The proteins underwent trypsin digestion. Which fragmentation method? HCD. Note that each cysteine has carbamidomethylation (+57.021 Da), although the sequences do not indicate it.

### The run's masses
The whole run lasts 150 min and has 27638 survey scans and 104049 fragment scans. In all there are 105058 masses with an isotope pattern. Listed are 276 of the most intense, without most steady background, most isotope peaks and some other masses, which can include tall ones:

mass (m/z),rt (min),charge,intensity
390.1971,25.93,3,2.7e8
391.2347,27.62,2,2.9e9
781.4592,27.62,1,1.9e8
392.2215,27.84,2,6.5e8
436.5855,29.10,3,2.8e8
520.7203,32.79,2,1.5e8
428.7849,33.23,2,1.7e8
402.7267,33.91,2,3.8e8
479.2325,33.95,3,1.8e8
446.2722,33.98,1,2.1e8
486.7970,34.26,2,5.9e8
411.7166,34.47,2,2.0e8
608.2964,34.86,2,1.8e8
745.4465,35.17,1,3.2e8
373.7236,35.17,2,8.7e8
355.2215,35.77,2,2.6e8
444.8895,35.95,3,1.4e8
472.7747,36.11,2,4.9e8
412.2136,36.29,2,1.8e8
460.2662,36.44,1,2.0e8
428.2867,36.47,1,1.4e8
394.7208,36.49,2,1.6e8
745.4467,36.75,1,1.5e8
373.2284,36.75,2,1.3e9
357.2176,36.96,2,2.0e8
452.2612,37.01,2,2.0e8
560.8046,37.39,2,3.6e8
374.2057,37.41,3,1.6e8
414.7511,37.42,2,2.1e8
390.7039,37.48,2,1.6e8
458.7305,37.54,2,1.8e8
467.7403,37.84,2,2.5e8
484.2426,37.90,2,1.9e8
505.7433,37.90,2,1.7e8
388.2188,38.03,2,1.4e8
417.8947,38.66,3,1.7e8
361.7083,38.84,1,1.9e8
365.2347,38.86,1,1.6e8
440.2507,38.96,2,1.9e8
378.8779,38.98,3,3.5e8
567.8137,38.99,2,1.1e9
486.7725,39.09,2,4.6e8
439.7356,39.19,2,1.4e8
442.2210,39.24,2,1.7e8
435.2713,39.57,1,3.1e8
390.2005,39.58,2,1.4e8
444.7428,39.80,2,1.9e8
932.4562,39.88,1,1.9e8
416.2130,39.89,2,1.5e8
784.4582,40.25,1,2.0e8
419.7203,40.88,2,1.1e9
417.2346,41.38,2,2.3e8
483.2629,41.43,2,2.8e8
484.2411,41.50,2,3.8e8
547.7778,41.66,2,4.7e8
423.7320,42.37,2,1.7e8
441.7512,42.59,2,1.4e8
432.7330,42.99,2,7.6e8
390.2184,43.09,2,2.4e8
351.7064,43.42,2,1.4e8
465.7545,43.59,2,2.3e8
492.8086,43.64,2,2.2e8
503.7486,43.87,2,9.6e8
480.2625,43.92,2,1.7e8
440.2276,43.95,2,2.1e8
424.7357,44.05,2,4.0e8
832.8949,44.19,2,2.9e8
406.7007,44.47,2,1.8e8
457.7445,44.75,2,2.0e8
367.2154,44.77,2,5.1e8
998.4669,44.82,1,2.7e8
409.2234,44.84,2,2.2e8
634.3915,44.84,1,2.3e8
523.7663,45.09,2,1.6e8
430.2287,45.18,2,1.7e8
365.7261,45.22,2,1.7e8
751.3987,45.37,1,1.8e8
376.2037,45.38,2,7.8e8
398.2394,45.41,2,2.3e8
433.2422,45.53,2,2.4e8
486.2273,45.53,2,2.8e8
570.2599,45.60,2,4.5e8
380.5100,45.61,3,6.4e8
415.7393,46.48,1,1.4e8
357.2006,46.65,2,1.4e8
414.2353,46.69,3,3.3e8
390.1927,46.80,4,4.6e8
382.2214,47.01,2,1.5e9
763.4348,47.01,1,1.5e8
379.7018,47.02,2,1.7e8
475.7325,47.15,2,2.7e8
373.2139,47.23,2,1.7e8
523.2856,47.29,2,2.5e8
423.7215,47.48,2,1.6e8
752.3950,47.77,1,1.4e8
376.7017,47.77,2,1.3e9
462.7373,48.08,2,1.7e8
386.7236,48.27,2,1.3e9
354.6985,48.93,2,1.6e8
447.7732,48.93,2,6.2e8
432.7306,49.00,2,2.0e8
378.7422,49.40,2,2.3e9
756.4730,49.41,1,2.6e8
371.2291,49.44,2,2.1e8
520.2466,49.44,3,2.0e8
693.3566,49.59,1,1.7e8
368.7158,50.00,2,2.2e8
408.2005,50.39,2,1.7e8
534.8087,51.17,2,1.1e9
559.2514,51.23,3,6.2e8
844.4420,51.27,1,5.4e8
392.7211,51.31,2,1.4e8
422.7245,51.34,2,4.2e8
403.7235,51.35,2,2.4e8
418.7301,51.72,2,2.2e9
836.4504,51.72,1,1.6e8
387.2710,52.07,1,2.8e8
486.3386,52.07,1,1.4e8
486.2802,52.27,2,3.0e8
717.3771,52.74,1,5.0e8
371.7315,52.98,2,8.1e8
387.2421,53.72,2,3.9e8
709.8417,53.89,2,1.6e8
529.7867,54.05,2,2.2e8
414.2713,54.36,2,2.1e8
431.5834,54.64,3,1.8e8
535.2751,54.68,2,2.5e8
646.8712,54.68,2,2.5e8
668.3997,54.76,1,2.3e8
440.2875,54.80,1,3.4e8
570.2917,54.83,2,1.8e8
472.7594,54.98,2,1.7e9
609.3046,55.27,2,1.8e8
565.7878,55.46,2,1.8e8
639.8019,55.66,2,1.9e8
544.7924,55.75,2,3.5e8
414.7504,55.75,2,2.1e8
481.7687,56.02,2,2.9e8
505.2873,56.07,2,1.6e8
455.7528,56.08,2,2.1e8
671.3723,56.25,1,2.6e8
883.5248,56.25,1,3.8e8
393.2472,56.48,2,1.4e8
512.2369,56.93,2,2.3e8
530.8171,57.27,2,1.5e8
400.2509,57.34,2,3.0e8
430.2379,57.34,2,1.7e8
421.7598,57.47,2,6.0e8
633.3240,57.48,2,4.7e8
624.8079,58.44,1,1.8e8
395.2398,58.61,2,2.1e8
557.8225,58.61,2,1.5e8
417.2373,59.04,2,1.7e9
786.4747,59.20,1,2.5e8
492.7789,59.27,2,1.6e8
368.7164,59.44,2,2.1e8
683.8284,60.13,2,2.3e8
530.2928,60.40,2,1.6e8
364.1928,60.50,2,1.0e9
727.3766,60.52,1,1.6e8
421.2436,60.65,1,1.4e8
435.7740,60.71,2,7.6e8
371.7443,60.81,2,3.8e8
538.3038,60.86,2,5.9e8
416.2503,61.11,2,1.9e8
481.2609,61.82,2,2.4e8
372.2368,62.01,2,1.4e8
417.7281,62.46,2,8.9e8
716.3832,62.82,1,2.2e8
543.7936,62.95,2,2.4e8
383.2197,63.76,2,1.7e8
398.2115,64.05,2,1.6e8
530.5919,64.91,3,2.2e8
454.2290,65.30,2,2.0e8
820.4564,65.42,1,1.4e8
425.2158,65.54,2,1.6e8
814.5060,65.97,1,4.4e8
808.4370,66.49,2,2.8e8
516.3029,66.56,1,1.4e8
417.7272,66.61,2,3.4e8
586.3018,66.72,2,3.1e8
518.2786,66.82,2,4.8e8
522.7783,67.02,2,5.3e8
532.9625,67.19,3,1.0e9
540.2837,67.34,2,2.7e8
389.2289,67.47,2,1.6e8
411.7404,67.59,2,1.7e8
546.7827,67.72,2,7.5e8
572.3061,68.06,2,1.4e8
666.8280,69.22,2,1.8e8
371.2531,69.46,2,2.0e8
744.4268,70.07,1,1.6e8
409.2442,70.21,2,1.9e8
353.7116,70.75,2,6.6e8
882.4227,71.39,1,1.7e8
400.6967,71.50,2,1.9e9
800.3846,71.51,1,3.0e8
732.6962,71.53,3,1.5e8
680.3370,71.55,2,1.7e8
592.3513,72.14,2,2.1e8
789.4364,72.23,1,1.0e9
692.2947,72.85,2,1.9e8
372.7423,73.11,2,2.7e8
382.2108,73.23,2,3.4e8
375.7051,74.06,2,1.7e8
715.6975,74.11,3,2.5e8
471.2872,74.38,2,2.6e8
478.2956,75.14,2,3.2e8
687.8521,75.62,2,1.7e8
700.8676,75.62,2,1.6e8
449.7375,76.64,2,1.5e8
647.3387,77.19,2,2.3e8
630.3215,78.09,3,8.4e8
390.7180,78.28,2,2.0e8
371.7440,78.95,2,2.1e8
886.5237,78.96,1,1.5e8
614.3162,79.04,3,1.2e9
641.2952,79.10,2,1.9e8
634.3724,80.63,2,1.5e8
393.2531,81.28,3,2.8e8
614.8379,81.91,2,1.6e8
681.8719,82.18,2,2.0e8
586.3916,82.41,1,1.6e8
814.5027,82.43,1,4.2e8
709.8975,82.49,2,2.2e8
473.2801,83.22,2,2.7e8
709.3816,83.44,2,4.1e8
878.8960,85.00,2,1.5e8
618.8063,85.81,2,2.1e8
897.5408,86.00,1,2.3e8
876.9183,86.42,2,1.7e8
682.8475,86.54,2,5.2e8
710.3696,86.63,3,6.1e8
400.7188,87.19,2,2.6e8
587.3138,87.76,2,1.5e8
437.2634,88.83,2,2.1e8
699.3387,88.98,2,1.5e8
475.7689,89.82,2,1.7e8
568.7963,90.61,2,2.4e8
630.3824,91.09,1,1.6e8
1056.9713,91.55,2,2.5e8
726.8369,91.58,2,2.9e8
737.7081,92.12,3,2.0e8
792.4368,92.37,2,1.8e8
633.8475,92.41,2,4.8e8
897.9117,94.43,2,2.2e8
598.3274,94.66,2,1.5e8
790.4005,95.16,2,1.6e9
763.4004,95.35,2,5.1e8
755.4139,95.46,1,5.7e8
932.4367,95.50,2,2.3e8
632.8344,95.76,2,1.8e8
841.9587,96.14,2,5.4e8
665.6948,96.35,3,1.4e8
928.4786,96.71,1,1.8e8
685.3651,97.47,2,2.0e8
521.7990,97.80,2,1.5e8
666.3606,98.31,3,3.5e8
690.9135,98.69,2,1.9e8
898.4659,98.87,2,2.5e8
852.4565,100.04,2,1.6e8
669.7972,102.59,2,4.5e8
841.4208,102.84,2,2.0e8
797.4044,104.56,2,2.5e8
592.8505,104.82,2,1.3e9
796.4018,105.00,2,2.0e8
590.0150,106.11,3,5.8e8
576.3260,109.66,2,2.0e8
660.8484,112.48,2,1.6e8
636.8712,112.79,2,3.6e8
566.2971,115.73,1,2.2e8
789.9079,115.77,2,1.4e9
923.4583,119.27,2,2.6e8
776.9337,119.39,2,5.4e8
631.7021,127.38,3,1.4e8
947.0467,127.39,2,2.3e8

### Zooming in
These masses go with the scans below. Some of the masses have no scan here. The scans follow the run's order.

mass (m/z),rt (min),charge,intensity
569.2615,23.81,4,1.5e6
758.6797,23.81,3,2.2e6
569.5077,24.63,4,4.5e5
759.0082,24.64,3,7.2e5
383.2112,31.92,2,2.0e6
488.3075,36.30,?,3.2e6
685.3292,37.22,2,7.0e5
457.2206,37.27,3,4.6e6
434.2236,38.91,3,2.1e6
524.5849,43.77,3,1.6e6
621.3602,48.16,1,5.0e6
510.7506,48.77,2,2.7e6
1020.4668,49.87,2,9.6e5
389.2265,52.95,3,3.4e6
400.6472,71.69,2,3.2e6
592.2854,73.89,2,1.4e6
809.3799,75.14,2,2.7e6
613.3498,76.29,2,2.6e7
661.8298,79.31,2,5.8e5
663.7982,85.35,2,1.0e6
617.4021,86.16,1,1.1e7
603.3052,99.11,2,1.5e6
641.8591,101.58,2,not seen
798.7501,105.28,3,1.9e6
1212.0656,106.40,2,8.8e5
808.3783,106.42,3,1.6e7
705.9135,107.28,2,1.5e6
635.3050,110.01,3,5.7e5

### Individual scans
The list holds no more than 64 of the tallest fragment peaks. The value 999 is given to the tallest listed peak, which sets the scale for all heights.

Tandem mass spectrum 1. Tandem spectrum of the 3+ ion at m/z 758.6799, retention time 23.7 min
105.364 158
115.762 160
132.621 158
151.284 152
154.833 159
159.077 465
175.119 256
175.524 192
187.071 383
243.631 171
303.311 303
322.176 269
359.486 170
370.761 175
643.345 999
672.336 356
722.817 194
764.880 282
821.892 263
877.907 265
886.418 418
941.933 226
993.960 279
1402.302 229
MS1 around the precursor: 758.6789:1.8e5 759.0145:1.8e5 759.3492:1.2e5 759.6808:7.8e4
Best match: DATSQENGQSTQQQQPPHHR (90%)
Peak identities: 159.077 -> a(2), 175.119 -> y(1), 187.071 -> b(2), 322.176 -> y(5)²⁺, 643.345 -> y(5), 672.336 -> y(11)²⁺, 764.880 -> y(13)²⁺, 821.892 -> y(14)²⁺, 877.907 -> y(15)-NH3²⁺, 886.418 -> y(15)²⁺, 941.933 -> y(16)-NH3²⁺, 993.960 -> y(17)²⁺

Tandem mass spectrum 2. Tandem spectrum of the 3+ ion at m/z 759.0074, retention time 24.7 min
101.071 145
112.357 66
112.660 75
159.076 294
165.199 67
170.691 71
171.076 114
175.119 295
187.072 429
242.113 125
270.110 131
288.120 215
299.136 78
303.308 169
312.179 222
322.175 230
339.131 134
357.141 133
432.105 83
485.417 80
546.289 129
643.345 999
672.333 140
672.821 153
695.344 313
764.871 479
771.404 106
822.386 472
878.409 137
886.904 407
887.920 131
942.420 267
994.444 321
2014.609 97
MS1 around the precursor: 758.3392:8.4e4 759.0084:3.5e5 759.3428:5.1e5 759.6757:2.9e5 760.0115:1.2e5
Compared with scan 1, the neutral mass is about 0.98 Da heavier. The peaks in common include that scan's b(2), y(1), y(5), y(5)²⁺, y(11)²⁺ and y(13)²⁺. Moved by the same mass, divided by the ion's charge: that scan's y(14)²⁺ to 822.386, y(15)²⁺ to 886.904, y(17)²⁺ to 994.444.
Best match: DATSQEN(+0.98)GQSTQQQQPPHHR (98%)
Peak identities: 101.071 -> immonium Q, 159.076 -> a(2), 175.119 -> y(1), 187.072 -> b(2), 270.110 -> b(3)-H2O, 288.120 -> b(3), 312.179 -> y(2), 322.175 -> y(5)²⁺, 357.141 -> b(4)-H2O, 546.289 -> y(4), 643.345 -> y(5), 672.333 -> y(11)²⁺, 764.871 -> y(13)²⁺, 771.404 -> y(6), 822.386 -> y(14)²⁺, 886.904 -> y(15)²⁺, 942.420 -> y(16)-NH3²⁺, 994.444 -> y(17)²⁺

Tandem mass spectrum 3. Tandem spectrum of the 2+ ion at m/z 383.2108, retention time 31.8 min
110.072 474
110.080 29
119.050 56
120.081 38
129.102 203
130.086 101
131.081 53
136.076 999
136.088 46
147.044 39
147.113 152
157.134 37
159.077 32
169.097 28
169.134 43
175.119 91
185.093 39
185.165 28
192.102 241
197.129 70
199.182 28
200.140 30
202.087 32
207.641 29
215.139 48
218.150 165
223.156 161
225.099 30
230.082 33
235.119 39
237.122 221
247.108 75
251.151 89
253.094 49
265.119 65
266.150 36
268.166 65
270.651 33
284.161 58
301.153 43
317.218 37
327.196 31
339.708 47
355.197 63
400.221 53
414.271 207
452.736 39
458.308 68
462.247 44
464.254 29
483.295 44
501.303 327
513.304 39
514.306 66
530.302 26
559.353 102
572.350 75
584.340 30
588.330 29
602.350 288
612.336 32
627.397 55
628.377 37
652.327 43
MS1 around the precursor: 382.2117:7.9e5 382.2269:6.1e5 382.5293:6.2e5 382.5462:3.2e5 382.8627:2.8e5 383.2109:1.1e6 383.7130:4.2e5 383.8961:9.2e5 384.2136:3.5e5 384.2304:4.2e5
Best match: YTSPVAK (99%)
Peak identities: 129.102 -> y(1)-H2O, 130.086 -> y(1)-NH3, 136.076 -> immonium Y, 147.113 -> y(1), 169.134 -> internal PV-CO, 185.093 -> internal SP, 197.129 -> internal PV, 200.140 -> y(2)-H2O, 207.641 -> y(4)²⁺, 218.150 -> y(2), 237.122 -> a(2), 247.108 -> b(2)-H2O, 265.119 -> b(2), 266.150 -> internal SPV-H2O, 268.166 -> internal PVA, 284.161 -> internal SPV, 317.218 -> y(3), 355.197 -> internal SPVA, 414.271 -> y(4), 483.295 -> y(5)-H2O, 501.303 -> y(5), 584.340 -> y(6)-H2O, 602.350 -> y(6)

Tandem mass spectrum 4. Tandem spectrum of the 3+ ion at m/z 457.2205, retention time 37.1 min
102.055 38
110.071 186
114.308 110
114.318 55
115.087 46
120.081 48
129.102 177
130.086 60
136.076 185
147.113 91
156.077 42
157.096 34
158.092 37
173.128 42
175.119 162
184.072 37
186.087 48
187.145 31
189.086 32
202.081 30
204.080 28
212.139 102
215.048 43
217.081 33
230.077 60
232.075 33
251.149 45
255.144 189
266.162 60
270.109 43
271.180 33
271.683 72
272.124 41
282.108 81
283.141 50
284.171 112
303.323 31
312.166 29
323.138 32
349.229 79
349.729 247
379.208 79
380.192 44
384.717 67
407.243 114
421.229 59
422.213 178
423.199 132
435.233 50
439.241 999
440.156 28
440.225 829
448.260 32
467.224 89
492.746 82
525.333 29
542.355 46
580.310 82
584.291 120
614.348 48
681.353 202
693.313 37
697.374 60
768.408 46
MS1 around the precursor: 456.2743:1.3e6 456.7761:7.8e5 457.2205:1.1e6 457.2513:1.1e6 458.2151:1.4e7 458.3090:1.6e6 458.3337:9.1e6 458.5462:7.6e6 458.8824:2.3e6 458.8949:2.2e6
Best match: NDGVDTAIYHHK (99%)
Peak identities: 110.071 -> immonium H, 129.102 -> y(1)-H2O, 130.086 -> y(1)-NH3, 136.076 -> immonium Y, 147.113 -> y(1), 202.081 -> a(2), 230.077 -> b(2), 266.162 -> y(2)-H2O, 284.171 -> y(2), 421.229 -> y(3), 435.233 -> y(7)²⁺, 492.746 -> y(8)²⁺, 584.291 -> y(4), 697.374 -> y(5), 768.408 -> y(6)

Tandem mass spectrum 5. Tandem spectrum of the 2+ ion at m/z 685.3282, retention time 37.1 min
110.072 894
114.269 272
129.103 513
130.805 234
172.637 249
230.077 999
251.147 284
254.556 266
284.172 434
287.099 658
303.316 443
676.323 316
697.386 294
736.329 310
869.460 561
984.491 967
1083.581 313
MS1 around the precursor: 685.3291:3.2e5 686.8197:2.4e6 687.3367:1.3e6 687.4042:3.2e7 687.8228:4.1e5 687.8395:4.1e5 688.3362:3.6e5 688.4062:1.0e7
Best match: NDGVDTAIYHHK (99%)
Peak identities: 110.072 -> immonium H, 129.103 -> y(1)-H2O, 230.077 -> b(2), 284.172 -> y(2), 287.099 -> b(3), 676.323 -> precursor-H2O²⁺, 869.460 -> y(7), 984.491 -> y(8)

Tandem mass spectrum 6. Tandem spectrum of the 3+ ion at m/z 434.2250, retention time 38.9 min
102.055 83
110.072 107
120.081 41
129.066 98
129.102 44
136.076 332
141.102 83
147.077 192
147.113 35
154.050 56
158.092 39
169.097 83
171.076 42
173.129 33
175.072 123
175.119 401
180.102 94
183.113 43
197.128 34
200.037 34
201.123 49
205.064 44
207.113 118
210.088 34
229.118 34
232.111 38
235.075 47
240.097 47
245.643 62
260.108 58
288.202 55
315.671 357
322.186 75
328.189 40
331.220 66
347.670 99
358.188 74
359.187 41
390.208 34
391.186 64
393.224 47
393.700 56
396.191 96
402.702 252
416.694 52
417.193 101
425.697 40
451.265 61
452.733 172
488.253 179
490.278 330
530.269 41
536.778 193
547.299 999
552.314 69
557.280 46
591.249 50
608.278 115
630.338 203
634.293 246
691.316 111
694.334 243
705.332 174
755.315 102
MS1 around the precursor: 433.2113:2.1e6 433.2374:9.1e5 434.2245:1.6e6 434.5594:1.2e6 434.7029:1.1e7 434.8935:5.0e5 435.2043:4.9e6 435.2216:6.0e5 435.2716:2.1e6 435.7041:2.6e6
Best match: LDPALGGGSSDRR (99%)
Peak identities: 158.092 -> y(1)-NH3, 175.119 -> y(1), 201.123 -> a(2), 229.118 -> b(2), 331.220 -> y(2), 358.188 -> y(11)³⁺, 396.191 -> y(8)²⁺, 452.733 -> y(9)²⁺, 488.253 -> y(10)²⁺, 536.778 -> y(11)²⁺

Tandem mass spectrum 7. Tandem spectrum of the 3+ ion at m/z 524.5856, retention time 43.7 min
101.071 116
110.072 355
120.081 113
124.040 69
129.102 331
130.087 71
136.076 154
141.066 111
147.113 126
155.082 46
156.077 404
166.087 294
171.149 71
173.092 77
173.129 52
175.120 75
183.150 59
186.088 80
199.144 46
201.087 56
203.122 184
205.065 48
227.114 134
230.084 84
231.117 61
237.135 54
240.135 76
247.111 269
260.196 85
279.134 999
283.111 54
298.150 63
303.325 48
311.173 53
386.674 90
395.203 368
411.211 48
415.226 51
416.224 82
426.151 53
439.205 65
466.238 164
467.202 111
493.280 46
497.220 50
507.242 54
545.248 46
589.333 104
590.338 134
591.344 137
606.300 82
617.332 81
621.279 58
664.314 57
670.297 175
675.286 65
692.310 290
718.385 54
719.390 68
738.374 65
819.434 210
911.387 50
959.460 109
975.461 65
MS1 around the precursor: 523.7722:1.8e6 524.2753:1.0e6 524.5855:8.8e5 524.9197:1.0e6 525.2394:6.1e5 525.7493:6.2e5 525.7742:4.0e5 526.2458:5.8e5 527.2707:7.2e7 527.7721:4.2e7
Best match: ANSGHPGAPLGM(+15.99)APAAH (99%)
Peak identities: 110.072 -> immonium H, 156.077 -> y(1), 186.088 -> b(2), 227.114 -> y(2), 240.135 -> internal APA, 298.150 -> y(3), 311.173 -> internal APAA, 386.674 -> b(9)-NH3²⁺, 395.203 -> y(4), 439.205 -> a(5), 466.238 -> y(5), 467.202 -> b(5), 493.280 -> internal PGAPLG, 545.248 -> b(12)-NH3²⁺, 606.300 -> y(7)-CH4SO, 621.279 -> b(7), 664.314 -> b(15)-H2O²⁺, 670.297 -> y(7), 675.286 -> b(8)-NH3, 692.310 -> b(8), 959.460 -> b(11)

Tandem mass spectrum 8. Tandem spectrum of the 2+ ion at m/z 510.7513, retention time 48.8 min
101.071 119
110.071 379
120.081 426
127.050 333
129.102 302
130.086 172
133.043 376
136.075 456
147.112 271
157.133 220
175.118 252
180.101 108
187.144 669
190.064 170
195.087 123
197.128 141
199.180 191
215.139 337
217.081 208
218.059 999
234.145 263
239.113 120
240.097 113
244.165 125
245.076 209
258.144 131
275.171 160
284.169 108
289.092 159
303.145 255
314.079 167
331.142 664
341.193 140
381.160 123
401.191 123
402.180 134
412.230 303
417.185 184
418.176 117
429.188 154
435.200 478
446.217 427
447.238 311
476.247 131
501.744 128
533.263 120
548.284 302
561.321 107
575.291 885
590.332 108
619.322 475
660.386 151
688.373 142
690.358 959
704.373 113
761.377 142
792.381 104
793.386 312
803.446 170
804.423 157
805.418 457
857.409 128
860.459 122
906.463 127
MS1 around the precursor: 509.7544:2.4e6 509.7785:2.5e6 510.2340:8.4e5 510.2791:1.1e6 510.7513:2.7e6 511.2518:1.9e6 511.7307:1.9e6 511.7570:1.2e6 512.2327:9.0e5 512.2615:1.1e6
Best match: CGIAAICQK (99%)
Peak identities: 101.071 -> immonium Q, 129.102 -> y(1)-H2O, 130.086 -> y(1)-NH3, 133.043 -> a(1), 147.112 -> y(1), 190.064 -> a(2), 218.059 -> b(2), 258.144 -> y(2)-NH3, 275.171 -> y(2), 303.145 -> a(3), 331.142 -> b(3), 402.180 -> b(4), 418.176 -> y(3)-NH3, 435.200 -> y(3), 501.744 -> precursor-H2O²⁺, 548.284 -> y(4), 619.322 -> y(5), 690.358 -> y(6), 803.446 -> y(7), 860.459 -> y(8)

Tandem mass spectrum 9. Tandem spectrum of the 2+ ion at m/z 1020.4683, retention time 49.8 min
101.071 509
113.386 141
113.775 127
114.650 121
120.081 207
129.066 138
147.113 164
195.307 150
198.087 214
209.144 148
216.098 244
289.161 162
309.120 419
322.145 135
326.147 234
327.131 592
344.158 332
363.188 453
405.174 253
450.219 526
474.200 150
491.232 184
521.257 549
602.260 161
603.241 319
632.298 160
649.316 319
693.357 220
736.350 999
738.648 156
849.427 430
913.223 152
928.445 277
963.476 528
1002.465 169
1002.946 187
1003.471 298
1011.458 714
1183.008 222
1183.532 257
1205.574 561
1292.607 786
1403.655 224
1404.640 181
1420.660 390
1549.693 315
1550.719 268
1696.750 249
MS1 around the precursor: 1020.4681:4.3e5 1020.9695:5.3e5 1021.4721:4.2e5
Best match: QSQFEQSNQNLSQASSEK (99%)
Peak identities: 101.071 -> a(1), 120.081 -> immonium F, 147.113 -> y(1), 198.087 -> b(2)-H2O, 216.098 -> b(2), 326.147 -> b(3)-H2O, 327.131 -> b(3)-NH3, 344.158 -> b(3), 363.188 -> y(3), 405.174 -> internal QFE, 450.219 -> y(4), 474.200 -> b(4)-NH3, 521.257 -> y(5), 602.260 -> b(5)-H2O, 603.241 -> b(5)-NH3, 649.316 -> y(6), 736.350 -> y(7), 849.427 -> y(8), 963.476 -> y(9), 1011.458 -> precursor-H2O²⁺, 1205.574 -> y(11), 1292.607 -> y(12), 1403.655 -> y(13)-NH3, 1420.660 -> y(13), 1549.693 -> y(14)

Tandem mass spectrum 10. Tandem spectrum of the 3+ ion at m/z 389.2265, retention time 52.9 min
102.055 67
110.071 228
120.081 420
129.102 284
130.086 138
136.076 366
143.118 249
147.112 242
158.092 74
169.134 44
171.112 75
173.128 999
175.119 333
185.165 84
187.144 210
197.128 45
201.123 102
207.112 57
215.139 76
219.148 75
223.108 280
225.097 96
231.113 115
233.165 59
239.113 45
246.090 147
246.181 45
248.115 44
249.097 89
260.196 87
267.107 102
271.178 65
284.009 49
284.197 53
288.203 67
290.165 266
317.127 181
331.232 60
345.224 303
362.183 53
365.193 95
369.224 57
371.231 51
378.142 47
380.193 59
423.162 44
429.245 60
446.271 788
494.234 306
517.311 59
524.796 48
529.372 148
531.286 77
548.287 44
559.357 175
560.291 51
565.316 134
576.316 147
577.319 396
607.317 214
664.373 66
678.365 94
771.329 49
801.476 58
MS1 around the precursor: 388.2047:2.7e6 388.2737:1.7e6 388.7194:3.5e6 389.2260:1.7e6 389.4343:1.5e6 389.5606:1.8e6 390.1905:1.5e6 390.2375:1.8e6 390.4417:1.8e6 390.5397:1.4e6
Best match: VQHEIITGLR (99%)
Peak identities: 102.055 -> immonium E, 110.071 -> immonium H, 158.092 -> y(1)-NH3, 175.119 -> y(1), 271.178 -> y(2)-NH3, 288.203 -> y(2), 345.224 -> y(3), 362.183 -> internal HEI-H2O, 365.193 -> b(3), 380.193 -> internal HEI, 429.245 -> y(4)-NH3, 446.271 -> y(4), 494.234 -> b(4), 524.796 -> y(9)-H2O²⁺, 559.357 -> y(5), 607.317 -> b(5), 801.476 -> y(7)

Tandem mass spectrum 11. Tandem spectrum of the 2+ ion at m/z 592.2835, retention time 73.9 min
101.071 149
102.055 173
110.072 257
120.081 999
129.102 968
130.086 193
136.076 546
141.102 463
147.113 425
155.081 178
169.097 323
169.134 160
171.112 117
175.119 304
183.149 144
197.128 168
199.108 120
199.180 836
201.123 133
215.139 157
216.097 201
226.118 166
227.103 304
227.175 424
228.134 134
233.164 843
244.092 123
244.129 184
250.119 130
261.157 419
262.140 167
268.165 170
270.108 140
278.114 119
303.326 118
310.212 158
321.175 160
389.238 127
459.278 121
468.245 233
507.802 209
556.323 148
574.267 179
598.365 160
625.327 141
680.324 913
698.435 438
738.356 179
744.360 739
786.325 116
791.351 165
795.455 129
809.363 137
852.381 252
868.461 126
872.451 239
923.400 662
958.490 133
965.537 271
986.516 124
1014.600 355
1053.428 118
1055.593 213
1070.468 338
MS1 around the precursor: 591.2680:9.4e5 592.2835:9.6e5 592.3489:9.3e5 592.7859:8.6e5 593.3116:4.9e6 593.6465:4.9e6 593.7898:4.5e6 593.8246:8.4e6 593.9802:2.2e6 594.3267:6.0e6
Best match: IFNEPDFSSK (99%)
Peak identities: 102.055 -> immonium E, 120.081 -> immonium F, 129.102 -> y(1)-H2O, 130.086 -> y(1)-NH3, 147.113 -> y(1), 233.164 -> a(2), 261.157 -> b(2), 321.175 -> y(3), 468.245 -> y(4), 680.324 -> y(6), 791.351 -> y(7)-H2O, 809.363 -> y(7), 923.400 -> y(8), 1053.428 -> y(9)-NH3, 1070.468 -> y(9)

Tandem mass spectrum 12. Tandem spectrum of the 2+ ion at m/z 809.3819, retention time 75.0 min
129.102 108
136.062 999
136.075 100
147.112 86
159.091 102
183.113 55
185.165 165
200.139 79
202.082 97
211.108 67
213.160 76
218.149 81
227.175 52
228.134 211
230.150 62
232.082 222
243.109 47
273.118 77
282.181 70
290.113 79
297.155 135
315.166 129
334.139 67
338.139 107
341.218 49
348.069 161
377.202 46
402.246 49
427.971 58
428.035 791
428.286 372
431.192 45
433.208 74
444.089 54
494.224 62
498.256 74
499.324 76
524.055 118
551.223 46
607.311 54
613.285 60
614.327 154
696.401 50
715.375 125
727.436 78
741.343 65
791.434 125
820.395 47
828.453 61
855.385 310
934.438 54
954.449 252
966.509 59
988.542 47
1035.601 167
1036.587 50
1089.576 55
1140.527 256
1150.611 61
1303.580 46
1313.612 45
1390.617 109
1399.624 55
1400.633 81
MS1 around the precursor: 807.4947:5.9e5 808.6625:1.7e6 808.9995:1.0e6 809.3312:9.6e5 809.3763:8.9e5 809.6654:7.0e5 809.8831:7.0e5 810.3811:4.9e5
Best match: LNSYWVNQDSTYK (99%)
Peak identities: 129.102 -> y(1)-H2O, 136.075 -> immonium Y, 147.112 -> y(1), 159.091 -> immonium W, 200.139 -> a(2), 211.108 -> b(2)-NH3, 228.134 -> b(2), 297.155 -> b(3)-H2O, 315.166 -> b(3), 498.256 -> y(4), 551.223 -> internal NSYW, 613.285 -> y(5), 741.343 -> y(6), 855.385 -> y(7), 954.449 -> y(8), 1140.527 -> y(9), 1303.580 -> y(10), 1390.617 -> y(11)

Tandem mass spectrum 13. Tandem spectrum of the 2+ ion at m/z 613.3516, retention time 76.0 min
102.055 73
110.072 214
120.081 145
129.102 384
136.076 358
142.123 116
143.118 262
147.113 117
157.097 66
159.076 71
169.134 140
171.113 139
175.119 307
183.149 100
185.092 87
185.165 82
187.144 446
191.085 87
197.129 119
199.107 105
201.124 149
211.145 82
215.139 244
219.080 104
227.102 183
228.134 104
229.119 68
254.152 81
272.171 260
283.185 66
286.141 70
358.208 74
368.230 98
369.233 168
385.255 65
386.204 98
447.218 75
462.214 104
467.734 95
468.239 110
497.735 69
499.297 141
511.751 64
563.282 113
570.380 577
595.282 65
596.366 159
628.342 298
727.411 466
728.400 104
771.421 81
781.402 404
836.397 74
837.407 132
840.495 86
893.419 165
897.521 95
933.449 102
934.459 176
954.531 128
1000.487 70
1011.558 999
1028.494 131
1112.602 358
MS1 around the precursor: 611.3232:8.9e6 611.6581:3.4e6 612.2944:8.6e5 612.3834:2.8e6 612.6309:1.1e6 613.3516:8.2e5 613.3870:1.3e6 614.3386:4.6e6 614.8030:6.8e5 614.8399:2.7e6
Best match: ITGGGLVENIPR (99%)
Peak identities: 102.055 -> immonium E, 175.119 -> y(1), 187.144 -> a(2), 197.129 -> b(2)-H2O, 215.139 -> b(2), 228.134 -> internal GGL, 254.152 -> b(3)-H2O, 272.171 -> y(2), 358.208 -> a(5), 368.230 -> y(3)-NH3, 385.255 -> y(3), 386.204 -> b(5), 499.297 -> b(6), 628.342 -> y(5), 727.411 -> b(8), 840.495 -> y(7), 897.521 -> y(8), 954.531 -> b(10), 1011.558 -> y(10), 1112.602 -> y(11)

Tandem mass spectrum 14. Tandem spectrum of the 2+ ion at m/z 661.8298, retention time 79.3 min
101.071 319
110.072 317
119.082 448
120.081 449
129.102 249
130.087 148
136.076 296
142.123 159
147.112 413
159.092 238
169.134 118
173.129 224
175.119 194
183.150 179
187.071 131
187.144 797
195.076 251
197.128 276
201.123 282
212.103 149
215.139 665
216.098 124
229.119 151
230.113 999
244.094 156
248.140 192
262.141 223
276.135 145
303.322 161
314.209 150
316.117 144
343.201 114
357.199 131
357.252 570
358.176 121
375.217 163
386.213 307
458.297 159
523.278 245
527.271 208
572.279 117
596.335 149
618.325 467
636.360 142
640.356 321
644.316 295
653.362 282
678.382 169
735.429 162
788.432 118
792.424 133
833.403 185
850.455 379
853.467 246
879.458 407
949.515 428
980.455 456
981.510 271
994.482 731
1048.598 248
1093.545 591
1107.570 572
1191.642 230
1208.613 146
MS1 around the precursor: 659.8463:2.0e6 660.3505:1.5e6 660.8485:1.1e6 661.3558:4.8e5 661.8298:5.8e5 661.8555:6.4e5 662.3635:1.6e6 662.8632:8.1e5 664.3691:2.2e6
Best match: TQIFDDVEVEK (99%)
Peak identities: 101.071 -> immonium Q, 120.081 -> immonium F, 129.102 -> y(1)-H2O, 130.087 -> y(1)-NH3, 147.112 -> y(1), 212.103 -> b(2)-H2O, 230.113 -> b(2), 343.201 -> b(3), 375.217 -> y(3), 833.403 -> y(7), 980.455 -> y(8), 1093.545 -> y(9)

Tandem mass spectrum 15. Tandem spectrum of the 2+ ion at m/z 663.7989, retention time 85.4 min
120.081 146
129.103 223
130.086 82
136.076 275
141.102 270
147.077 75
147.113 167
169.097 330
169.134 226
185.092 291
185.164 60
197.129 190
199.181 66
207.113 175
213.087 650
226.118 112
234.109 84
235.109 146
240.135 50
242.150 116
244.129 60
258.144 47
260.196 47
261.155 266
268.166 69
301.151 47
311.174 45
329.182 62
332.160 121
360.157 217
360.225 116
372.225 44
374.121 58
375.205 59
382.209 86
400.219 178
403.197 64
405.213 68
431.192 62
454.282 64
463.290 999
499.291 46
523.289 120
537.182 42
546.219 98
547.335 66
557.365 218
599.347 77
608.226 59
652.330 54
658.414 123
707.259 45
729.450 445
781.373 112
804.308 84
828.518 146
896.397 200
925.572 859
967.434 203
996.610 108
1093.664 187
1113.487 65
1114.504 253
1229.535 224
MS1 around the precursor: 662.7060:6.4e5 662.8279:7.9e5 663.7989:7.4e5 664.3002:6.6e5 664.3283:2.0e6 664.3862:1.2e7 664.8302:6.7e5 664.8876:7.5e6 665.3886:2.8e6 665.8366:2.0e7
Best match: PDFADEEYVNK (99%)
Peak identities: 120.081 -> immonium F, 129.103 -> y(1)-H2O, 130.086 -> y(1)-NH3, 136.076 -> immonium Y, 147.113 -> y(1), 185.092 -> a(2), 213.087 -> b(2), 244.129 -> y(2)-NH3, 261.155 -> y(2), 332.160 -> a(3), 360.157 -> b(3), 360.225 -> y(3), 374.121 -> internal DEE, 403.197 -> a(4), 431.192 -> b(4), 523.289 -> y(4), 537.182 -> internal DEEY, 546.219 -> b(5), 652.330 -> y(5), 781.373 -> y(6), 804.308 -> b(7), 896.397 -> y(7), 967.434 -> y(8), 1114.504 -> y(9), 1229.535 -> y(10)

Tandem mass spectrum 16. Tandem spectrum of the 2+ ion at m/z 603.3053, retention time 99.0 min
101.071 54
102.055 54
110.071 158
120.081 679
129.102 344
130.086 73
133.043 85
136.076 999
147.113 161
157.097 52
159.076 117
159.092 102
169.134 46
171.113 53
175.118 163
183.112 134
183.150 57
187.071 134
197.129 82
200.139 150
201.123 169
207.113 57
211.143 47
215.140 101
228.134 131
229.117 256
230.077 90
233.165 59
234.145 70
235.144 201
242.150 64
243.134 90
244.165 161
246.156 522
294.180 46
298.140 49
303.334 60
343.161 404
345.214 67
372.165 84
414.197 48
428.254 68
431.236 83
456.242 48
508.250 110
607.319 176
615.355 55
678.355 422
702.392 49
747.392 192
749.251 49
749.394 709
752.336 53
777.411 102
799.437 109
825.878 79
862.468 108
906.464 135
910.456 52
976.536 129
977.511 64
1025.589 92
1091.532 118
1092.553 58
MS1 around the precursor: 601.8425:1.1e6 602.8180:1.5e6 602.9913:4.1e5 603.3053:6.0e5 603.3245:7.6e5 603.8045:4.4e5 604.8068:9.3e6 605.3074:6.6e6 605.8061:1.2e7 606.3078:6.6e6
Best match: DALEDVFATPK (98%)
Peak identities: 102.055 -> immonium E, 120.081 -> immonium F, 129.102 -> y(1)-H2O, 130.086 -> y(1)-NH3, 147.113 -> y(1), 159.076 -> a(2), 187.071 -> b(2), 244.165 -> y(2), 345.214 -> y(3), 777.411 -> y(7), 906.464 -> y(8)

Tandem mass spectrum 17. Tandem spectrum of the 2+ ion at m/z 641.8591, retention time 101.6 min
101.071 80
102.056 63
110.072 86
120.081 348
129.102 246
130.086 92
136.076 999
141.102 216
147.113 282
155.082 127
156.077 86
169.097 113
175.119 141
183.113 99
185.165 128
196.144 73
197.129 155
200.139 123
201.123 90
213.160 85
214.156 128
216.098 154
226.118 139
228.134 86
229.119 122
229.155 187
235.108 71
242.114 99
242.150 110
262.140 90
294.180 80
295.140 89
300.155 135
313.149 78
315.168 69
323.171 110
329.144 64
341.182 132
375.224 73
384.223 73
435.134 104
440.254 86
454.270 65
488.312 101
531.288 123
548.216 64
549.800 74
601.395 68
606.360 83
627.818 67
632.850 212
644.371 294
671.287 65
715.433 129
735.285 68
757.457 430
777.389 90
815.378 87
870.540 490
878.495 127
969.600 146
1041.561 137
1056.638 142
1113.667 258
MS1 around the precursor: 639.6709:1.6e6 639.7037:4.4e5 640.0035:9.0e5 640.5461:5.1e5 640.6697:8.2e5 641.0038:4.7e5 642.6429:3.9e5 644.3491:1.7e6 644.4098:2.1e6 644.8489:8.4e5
Best match: QLYYNLLLDK (99%)
Peak identities: 101.071 -> a(1), 129.102 -> y(1)-H2O, 130.086 -> y(1)-NH3, 136.076 -> immonium Y, 147.113 -> y(1), 214.156 -> a(2), 242.150 -> b(2), 262.140 -> y(2), 375.224 -> y(3), 488.312 -> y(4), 601.395 -> y(5), 632.850 -> precursor-H2O²⁺, 715.433 -> y(6), 777.389 -> b(6)-H2O, 878.495 -> y(7), 1041.561 -> y(8)

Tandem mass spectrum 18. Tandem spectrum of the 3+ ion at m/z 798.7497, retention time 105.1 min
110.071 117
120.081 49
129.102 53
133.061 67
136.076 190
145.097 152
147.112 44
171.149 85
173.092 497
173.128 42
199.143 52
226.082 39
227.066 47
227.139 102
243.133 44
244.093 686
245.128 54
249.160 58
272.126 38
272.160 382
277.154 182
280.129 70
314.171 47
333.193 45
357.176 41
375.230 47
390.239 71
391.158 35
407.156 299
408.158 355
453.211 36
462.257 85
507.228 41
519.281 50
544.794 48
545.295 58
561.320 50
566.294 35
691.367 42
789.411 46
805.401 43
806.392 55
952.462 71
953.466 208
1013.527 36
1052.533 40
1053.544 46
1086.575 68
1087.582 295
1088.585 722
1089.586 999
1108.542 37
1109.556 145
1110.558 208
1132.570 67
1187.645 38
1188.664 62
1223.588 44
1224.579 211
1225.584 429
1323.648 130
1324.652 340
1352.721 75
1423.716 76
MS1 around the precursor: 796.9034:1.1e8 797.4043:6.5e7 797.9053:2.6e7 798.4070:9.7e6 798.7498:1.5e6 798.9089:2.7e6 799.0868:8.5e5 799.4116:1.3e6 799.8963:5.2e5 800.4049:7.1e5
Best match: QAPTFKKTAVVDGVFDEVSLDK (75%)
Peak identities: 120.081 -> immonium F, 129.102 -> y(1)-H2O, 147.112 -> y(1), 272.126 -> internal VDG, 272.160 -> y(5)-H2O²⁺, 280.129 -> b(3)-NH3, 314.171 -> internal VVD, 375.230 -> y(3), 462.257 -> y(4), 561.320 -> y(5), 805.401 -> y(7), 952.462 -> y(8), 1089.586 -> y(20)-NH3²⁺, 1108.542 -> y(10), 1223.588 -> y(11)

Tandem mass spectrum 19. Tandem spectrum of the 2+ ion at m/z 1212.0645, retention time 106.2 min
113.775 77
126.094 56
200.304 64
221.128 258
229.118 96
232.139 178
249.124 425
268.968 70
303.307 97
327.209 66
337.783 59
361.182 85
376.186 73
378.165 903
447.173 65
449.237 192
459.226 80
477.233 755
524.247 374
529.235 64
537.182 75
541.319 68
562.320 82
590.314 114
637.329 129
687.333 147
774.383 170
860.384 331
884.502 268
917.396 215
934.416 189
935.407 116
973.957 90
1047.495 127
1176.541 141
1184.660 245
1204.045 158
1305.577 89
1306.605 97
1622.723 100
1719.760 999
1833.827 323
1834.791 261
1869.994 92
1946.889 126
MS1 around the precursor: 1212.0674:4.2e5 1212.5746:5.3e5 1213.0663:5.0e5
Best match: TFEVINPSTEEEICHIYEGR (99%)
Peak identities: 221.128 -> a(2), 229.118 -> internal EV, 232.139 -> y(2), 249.124 -> b(2), 361.182 -> y(3), 376.186 -> internal FEV, 378.165 -> b(3), 447.173 -> internal STEE, 449.237 -> a(4), 459.226 -> b(4)-H2O, 477.233 -> b(4), 524.247 -> y(4), 562.320 -> a(5), 590.314 -> b(5), 637.329 -> y(5), 687.333 -> b(6)-NH3, 774.383 -> y(6), 860.384 -> y(14)²⁺, 917.396 -> y(15)²⁺, 934.416 -> y(7), 973.957 -> y(16)²⁺, 1047.495 -> y(8), 1176.541 -> y(9), 1305.577 -> y(10), 1622.723 -> y(13), 1719.760 -> y(14), 1833.827 -> y(15), 1946.889 -> y(16)

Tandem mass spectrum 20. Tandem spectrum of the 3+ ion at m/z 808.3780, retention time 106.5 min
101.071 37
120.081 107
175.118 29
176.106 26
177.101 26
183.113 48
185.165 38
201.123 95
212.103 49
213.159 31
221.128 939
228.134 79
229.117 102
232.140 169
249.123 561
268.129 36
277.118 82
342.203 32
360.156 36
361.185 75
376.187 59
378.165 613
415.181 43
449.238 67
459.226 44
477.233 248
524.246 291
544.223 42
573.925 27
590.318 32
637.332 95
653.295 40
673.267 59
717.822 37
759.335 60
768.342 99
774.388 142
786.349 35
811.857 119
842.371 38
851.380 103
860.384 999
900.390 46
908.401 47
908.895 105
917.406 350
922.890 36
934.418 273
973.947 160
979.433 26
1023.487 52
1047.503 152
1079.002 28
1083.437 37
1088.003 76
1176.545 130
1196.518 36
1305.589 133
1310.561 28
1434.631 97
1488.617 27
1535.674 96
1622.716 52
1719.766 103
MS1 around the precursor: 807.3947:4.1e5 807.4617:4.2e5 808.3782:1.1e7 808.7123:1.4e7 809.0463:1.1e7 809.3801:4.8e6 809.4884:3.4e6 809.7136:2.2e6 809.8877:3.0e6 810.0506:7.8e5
Same neutral mass as scan 19, in a different charge state and at about the same time. Shared peaks include scan 19's y(8), y(9), y(10), y(13), y(14), y(14)²⁺, y(15)²⁺ and y(16)²⁺.
Best match: TFEVINPSTEEEICHIYEGR (99%)
Peak identities: 120.081 -> immonium F, 175.118 -> y(1), 185.165 -> internal VI-CO, 201.123 -> internal EV-CO, 212.103 -> internal NP, 213.159 -> internal VI, 221.128 -> a(2), 228.134 -> internal IN, 229.117 -> internal EV, 232.140 -> y(2), 249.123 -> b(2), 277.118 -> internal FE, 342.203 -> internal EVI, 360.156 -> b(3)-H2O, 361.185 -> y(3), 376.187 -> internal FEV, 378.165 -> b(3), 415.181 -> internal PSTE, 449.238 -> a(4), 459.226 -> b(4)-H2O, 477.233 -> b(4), 524.246 -> y(4), 544.223 -> internal PSTEE, 590.318 -> b(5), 637.332 -> y(5), 653.295 -> y(10)²⁺, 673.267 -> internal PSTEEE, 717.822 -> y(11)²⁺, 759.335 -> y(12)-H2O²⁺, 768.342 -> y(12)²⁺, 774.388 -> y(6), 811.857 -> y(13)²⁺, 851.380 -> y(14)-H2O²⁺, 860.384 -> y(14)²⁺, 908.401 -> y(15)-H2O²⁺, 908.895 -> y(15)-NH3²⁺, 917.406 -> y(15)²⁺, 934.418 -> y(7), 973.947 -> y(16)²⁺, 1023.487 -> y(17)²⁺, 1047.503 -> y(8), 1079.002 -> y(18)-H2O²⁺, 1088.003 -> y(18)²⁺, 1176.545 -> y(9), 1305.589 -> y(10), 1434.631 -> y(11), 1535.674 -> y(12), 1622.716 -> y(13), 1719.766 -> y(14)

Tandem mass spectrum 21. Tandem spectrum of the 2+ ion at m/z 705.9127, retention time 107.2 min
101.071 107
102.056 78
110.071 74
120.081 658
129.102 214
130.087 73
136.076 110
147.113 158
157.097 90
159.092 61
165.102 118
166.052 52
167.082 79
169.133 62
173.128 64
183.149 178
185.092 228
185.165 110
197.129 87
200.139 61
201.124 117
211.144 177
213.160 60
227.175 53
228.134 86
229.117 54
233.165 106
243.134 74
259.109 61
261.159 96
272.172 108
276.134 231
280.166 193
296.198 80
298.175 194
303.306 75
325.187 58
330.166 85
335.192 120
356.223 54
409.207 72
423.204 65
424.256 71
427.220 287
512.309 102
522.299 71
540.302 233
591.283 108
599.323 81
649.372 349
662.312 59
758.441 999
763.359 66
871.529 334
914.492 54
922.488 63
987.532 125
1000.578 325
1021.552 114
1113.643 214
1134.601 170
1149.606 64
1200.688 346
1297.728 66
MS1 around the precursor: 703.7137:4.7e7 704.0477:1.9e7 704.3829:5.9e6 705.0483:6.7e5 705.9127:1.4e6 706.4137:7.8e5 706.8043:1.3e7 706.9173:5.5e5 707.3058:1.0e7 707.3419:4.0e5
Best match: IPSLELPLNVSTK (99%)
Peak identities: 102.056 -> immonium E, 129.102 -> y(1)-H2O, 130.087 -> y(1)-NH3, 147.113 -> y(1), 157.097 -> internal PS-CO, 167.082 -> internal PS-H2O, 173.128 -> internal SL-CO, 183.149 -> a(2), 185.092 -> internal PS, 200.139 -> internal LN-CO, 201.124 -> internal SL, 211.144 -> b(2), 228.134 -> internal LN, 243.134 -> internal LE, 280.166 -> b(3)-H2O, 298.175 -> b(3), 325.187 -> internal PLN, 330.166 -> internal SLE, 335.192 -> y(3), 424.256 -> internal PLNV, 427.220 -> internal PSLE, 512.309 -> a(5), 540.302 -> b(5), 649.372 -> y(12)²⁺, 758.441 -> y(7), 871.529 -> y(8), 1113.643 -> y(10), 1200.688 -> y(11), 1297.728 -> y(12)

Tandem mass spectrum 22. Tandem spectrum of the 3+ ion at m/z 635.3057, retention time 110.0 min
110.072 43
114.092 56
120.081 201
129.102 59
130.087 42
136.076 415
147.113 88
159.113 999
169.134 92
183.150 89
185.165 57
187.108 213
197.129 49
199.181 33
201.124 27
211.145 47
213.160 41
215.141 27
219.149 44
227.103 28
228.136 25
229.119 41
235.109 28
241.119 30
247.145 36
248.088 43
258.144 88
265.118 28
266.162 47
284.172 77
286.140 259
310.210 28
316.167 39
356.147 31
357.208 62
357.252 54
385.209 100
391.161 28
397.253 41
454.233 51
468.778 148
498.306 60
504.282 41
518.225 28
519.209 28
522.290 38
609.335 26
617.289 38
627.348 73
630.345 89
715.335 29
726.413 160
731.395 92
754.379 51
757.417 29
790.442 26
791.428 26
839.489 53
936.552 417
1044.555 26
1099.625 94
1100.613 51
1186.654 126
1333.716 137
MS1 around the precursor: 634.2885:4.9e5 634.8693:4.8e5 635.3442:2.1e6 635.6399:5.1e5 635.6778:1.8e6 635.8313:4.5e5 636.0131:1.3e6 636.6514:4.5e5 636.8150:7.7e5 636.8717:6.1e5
Best match: EYFQDVYDLTGSEPIK (90%)
Peak identities: 120.081 -> immonium F, 129.102 -> y(1)-H2O, 130.087 -> y(1)-NH3, 136.076 -> immonium Y, 147.113 -> y(1), 265.118 -> a(2), 357.252 -> y(3), 630.345 -> y(6), 731.395 -> y(7)

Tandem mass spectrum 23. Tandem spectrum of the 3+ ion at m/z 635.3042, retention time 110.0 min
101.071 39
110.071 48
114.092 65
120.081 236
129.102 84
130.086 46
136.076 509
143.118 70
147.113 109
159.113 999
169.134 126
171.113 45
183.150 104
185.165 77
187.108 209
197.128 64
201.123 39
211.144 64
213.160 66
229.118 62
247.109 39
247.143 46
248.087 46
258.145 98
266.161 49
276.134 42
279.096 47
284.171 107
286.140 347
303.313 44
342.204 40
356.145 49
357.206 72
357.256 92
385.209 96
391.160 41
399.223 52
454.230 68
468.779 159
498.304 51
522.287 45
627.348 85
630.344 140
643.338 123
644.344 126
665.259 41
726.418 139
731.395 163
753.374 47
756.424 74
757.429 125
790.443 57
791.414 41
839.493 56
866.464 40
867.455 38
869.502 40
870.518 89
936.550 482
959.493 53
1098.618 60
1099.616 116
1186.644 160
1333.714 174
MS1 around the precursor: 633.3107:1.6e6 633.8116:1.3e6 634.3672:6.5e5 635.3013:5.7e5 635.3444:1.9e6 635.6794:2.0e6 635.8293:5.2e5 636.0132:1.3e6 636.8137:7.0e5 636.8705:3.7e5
Same precursor as scan 22 and at about the same time. Recurring here: that scan's y(1), y(6) and y(7).
Best match: EYFQDVYDLTGSEPIK (90%)
Peak identities: 101.071 -> immonium Q, 120.081 -> immonium F, 129.102 -> y(1)-H2O, 130.086 -> y(1)-NH3, 136.076 -> immonium Y, 147.113 -> y(1), 630.344 -> y(6), 665.259 -> b(5)-H2O, 731.395 -> y(7), 959.493 -> y(9)

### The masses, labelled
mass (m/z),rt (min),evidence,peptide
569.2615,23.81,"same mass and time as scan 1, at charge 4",DATSQENGQSTQQQQPPHHR
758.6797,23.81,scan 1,DATSQENGQSTQQQQPPHHR
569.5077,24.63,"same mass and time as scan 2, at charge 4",DATSQEN(+0.98)GQSTQQQQPPHHR
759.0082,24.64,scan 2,DATSQEN(+0.98)GQSTQQQQPPHHR
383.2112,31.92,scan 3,YTSPVAK
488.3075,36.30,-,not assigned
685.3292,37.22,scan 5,NDGVDTAIYHHK
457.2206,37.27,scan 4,NDGVDTAIYHHK
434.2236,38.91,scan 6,LDPALGGGSSDRR
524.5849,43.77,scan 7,ANSGHPGAPLGM(+15.99)APAAH
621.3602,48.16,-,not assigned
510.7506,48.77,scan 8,CGIAAICQK
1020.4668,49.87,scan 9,QSQFEQSNQNLSQASSEK
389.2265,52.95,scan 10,VQHEIITGLR
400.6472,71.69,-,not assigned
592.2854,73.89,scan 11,IFNEPDFSSK
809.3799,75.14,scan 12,LNSYWVNQDSTYK
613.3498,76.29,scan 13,ITGGGLVENIPR
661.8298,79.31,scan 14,TQIFDDVEVEK
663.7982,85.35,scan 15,PDFADEEYVNK
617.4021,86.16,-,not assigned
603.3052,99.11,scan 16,DALEDVFATPK
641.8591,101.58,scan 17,QLYYNLLLDK
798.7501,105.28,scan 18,QAPTFKKTAVVDGVFDEVSLDK (uncertain)
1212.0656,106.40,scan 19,TFEVINPSTEEEICHIYEGR
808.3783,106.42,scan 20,TFEVINPSTEEEICHIYEGR
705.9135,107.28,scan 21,IPSLELPLNVSTK
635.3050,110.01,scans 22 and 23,EYFQDVYDLTGSEPIK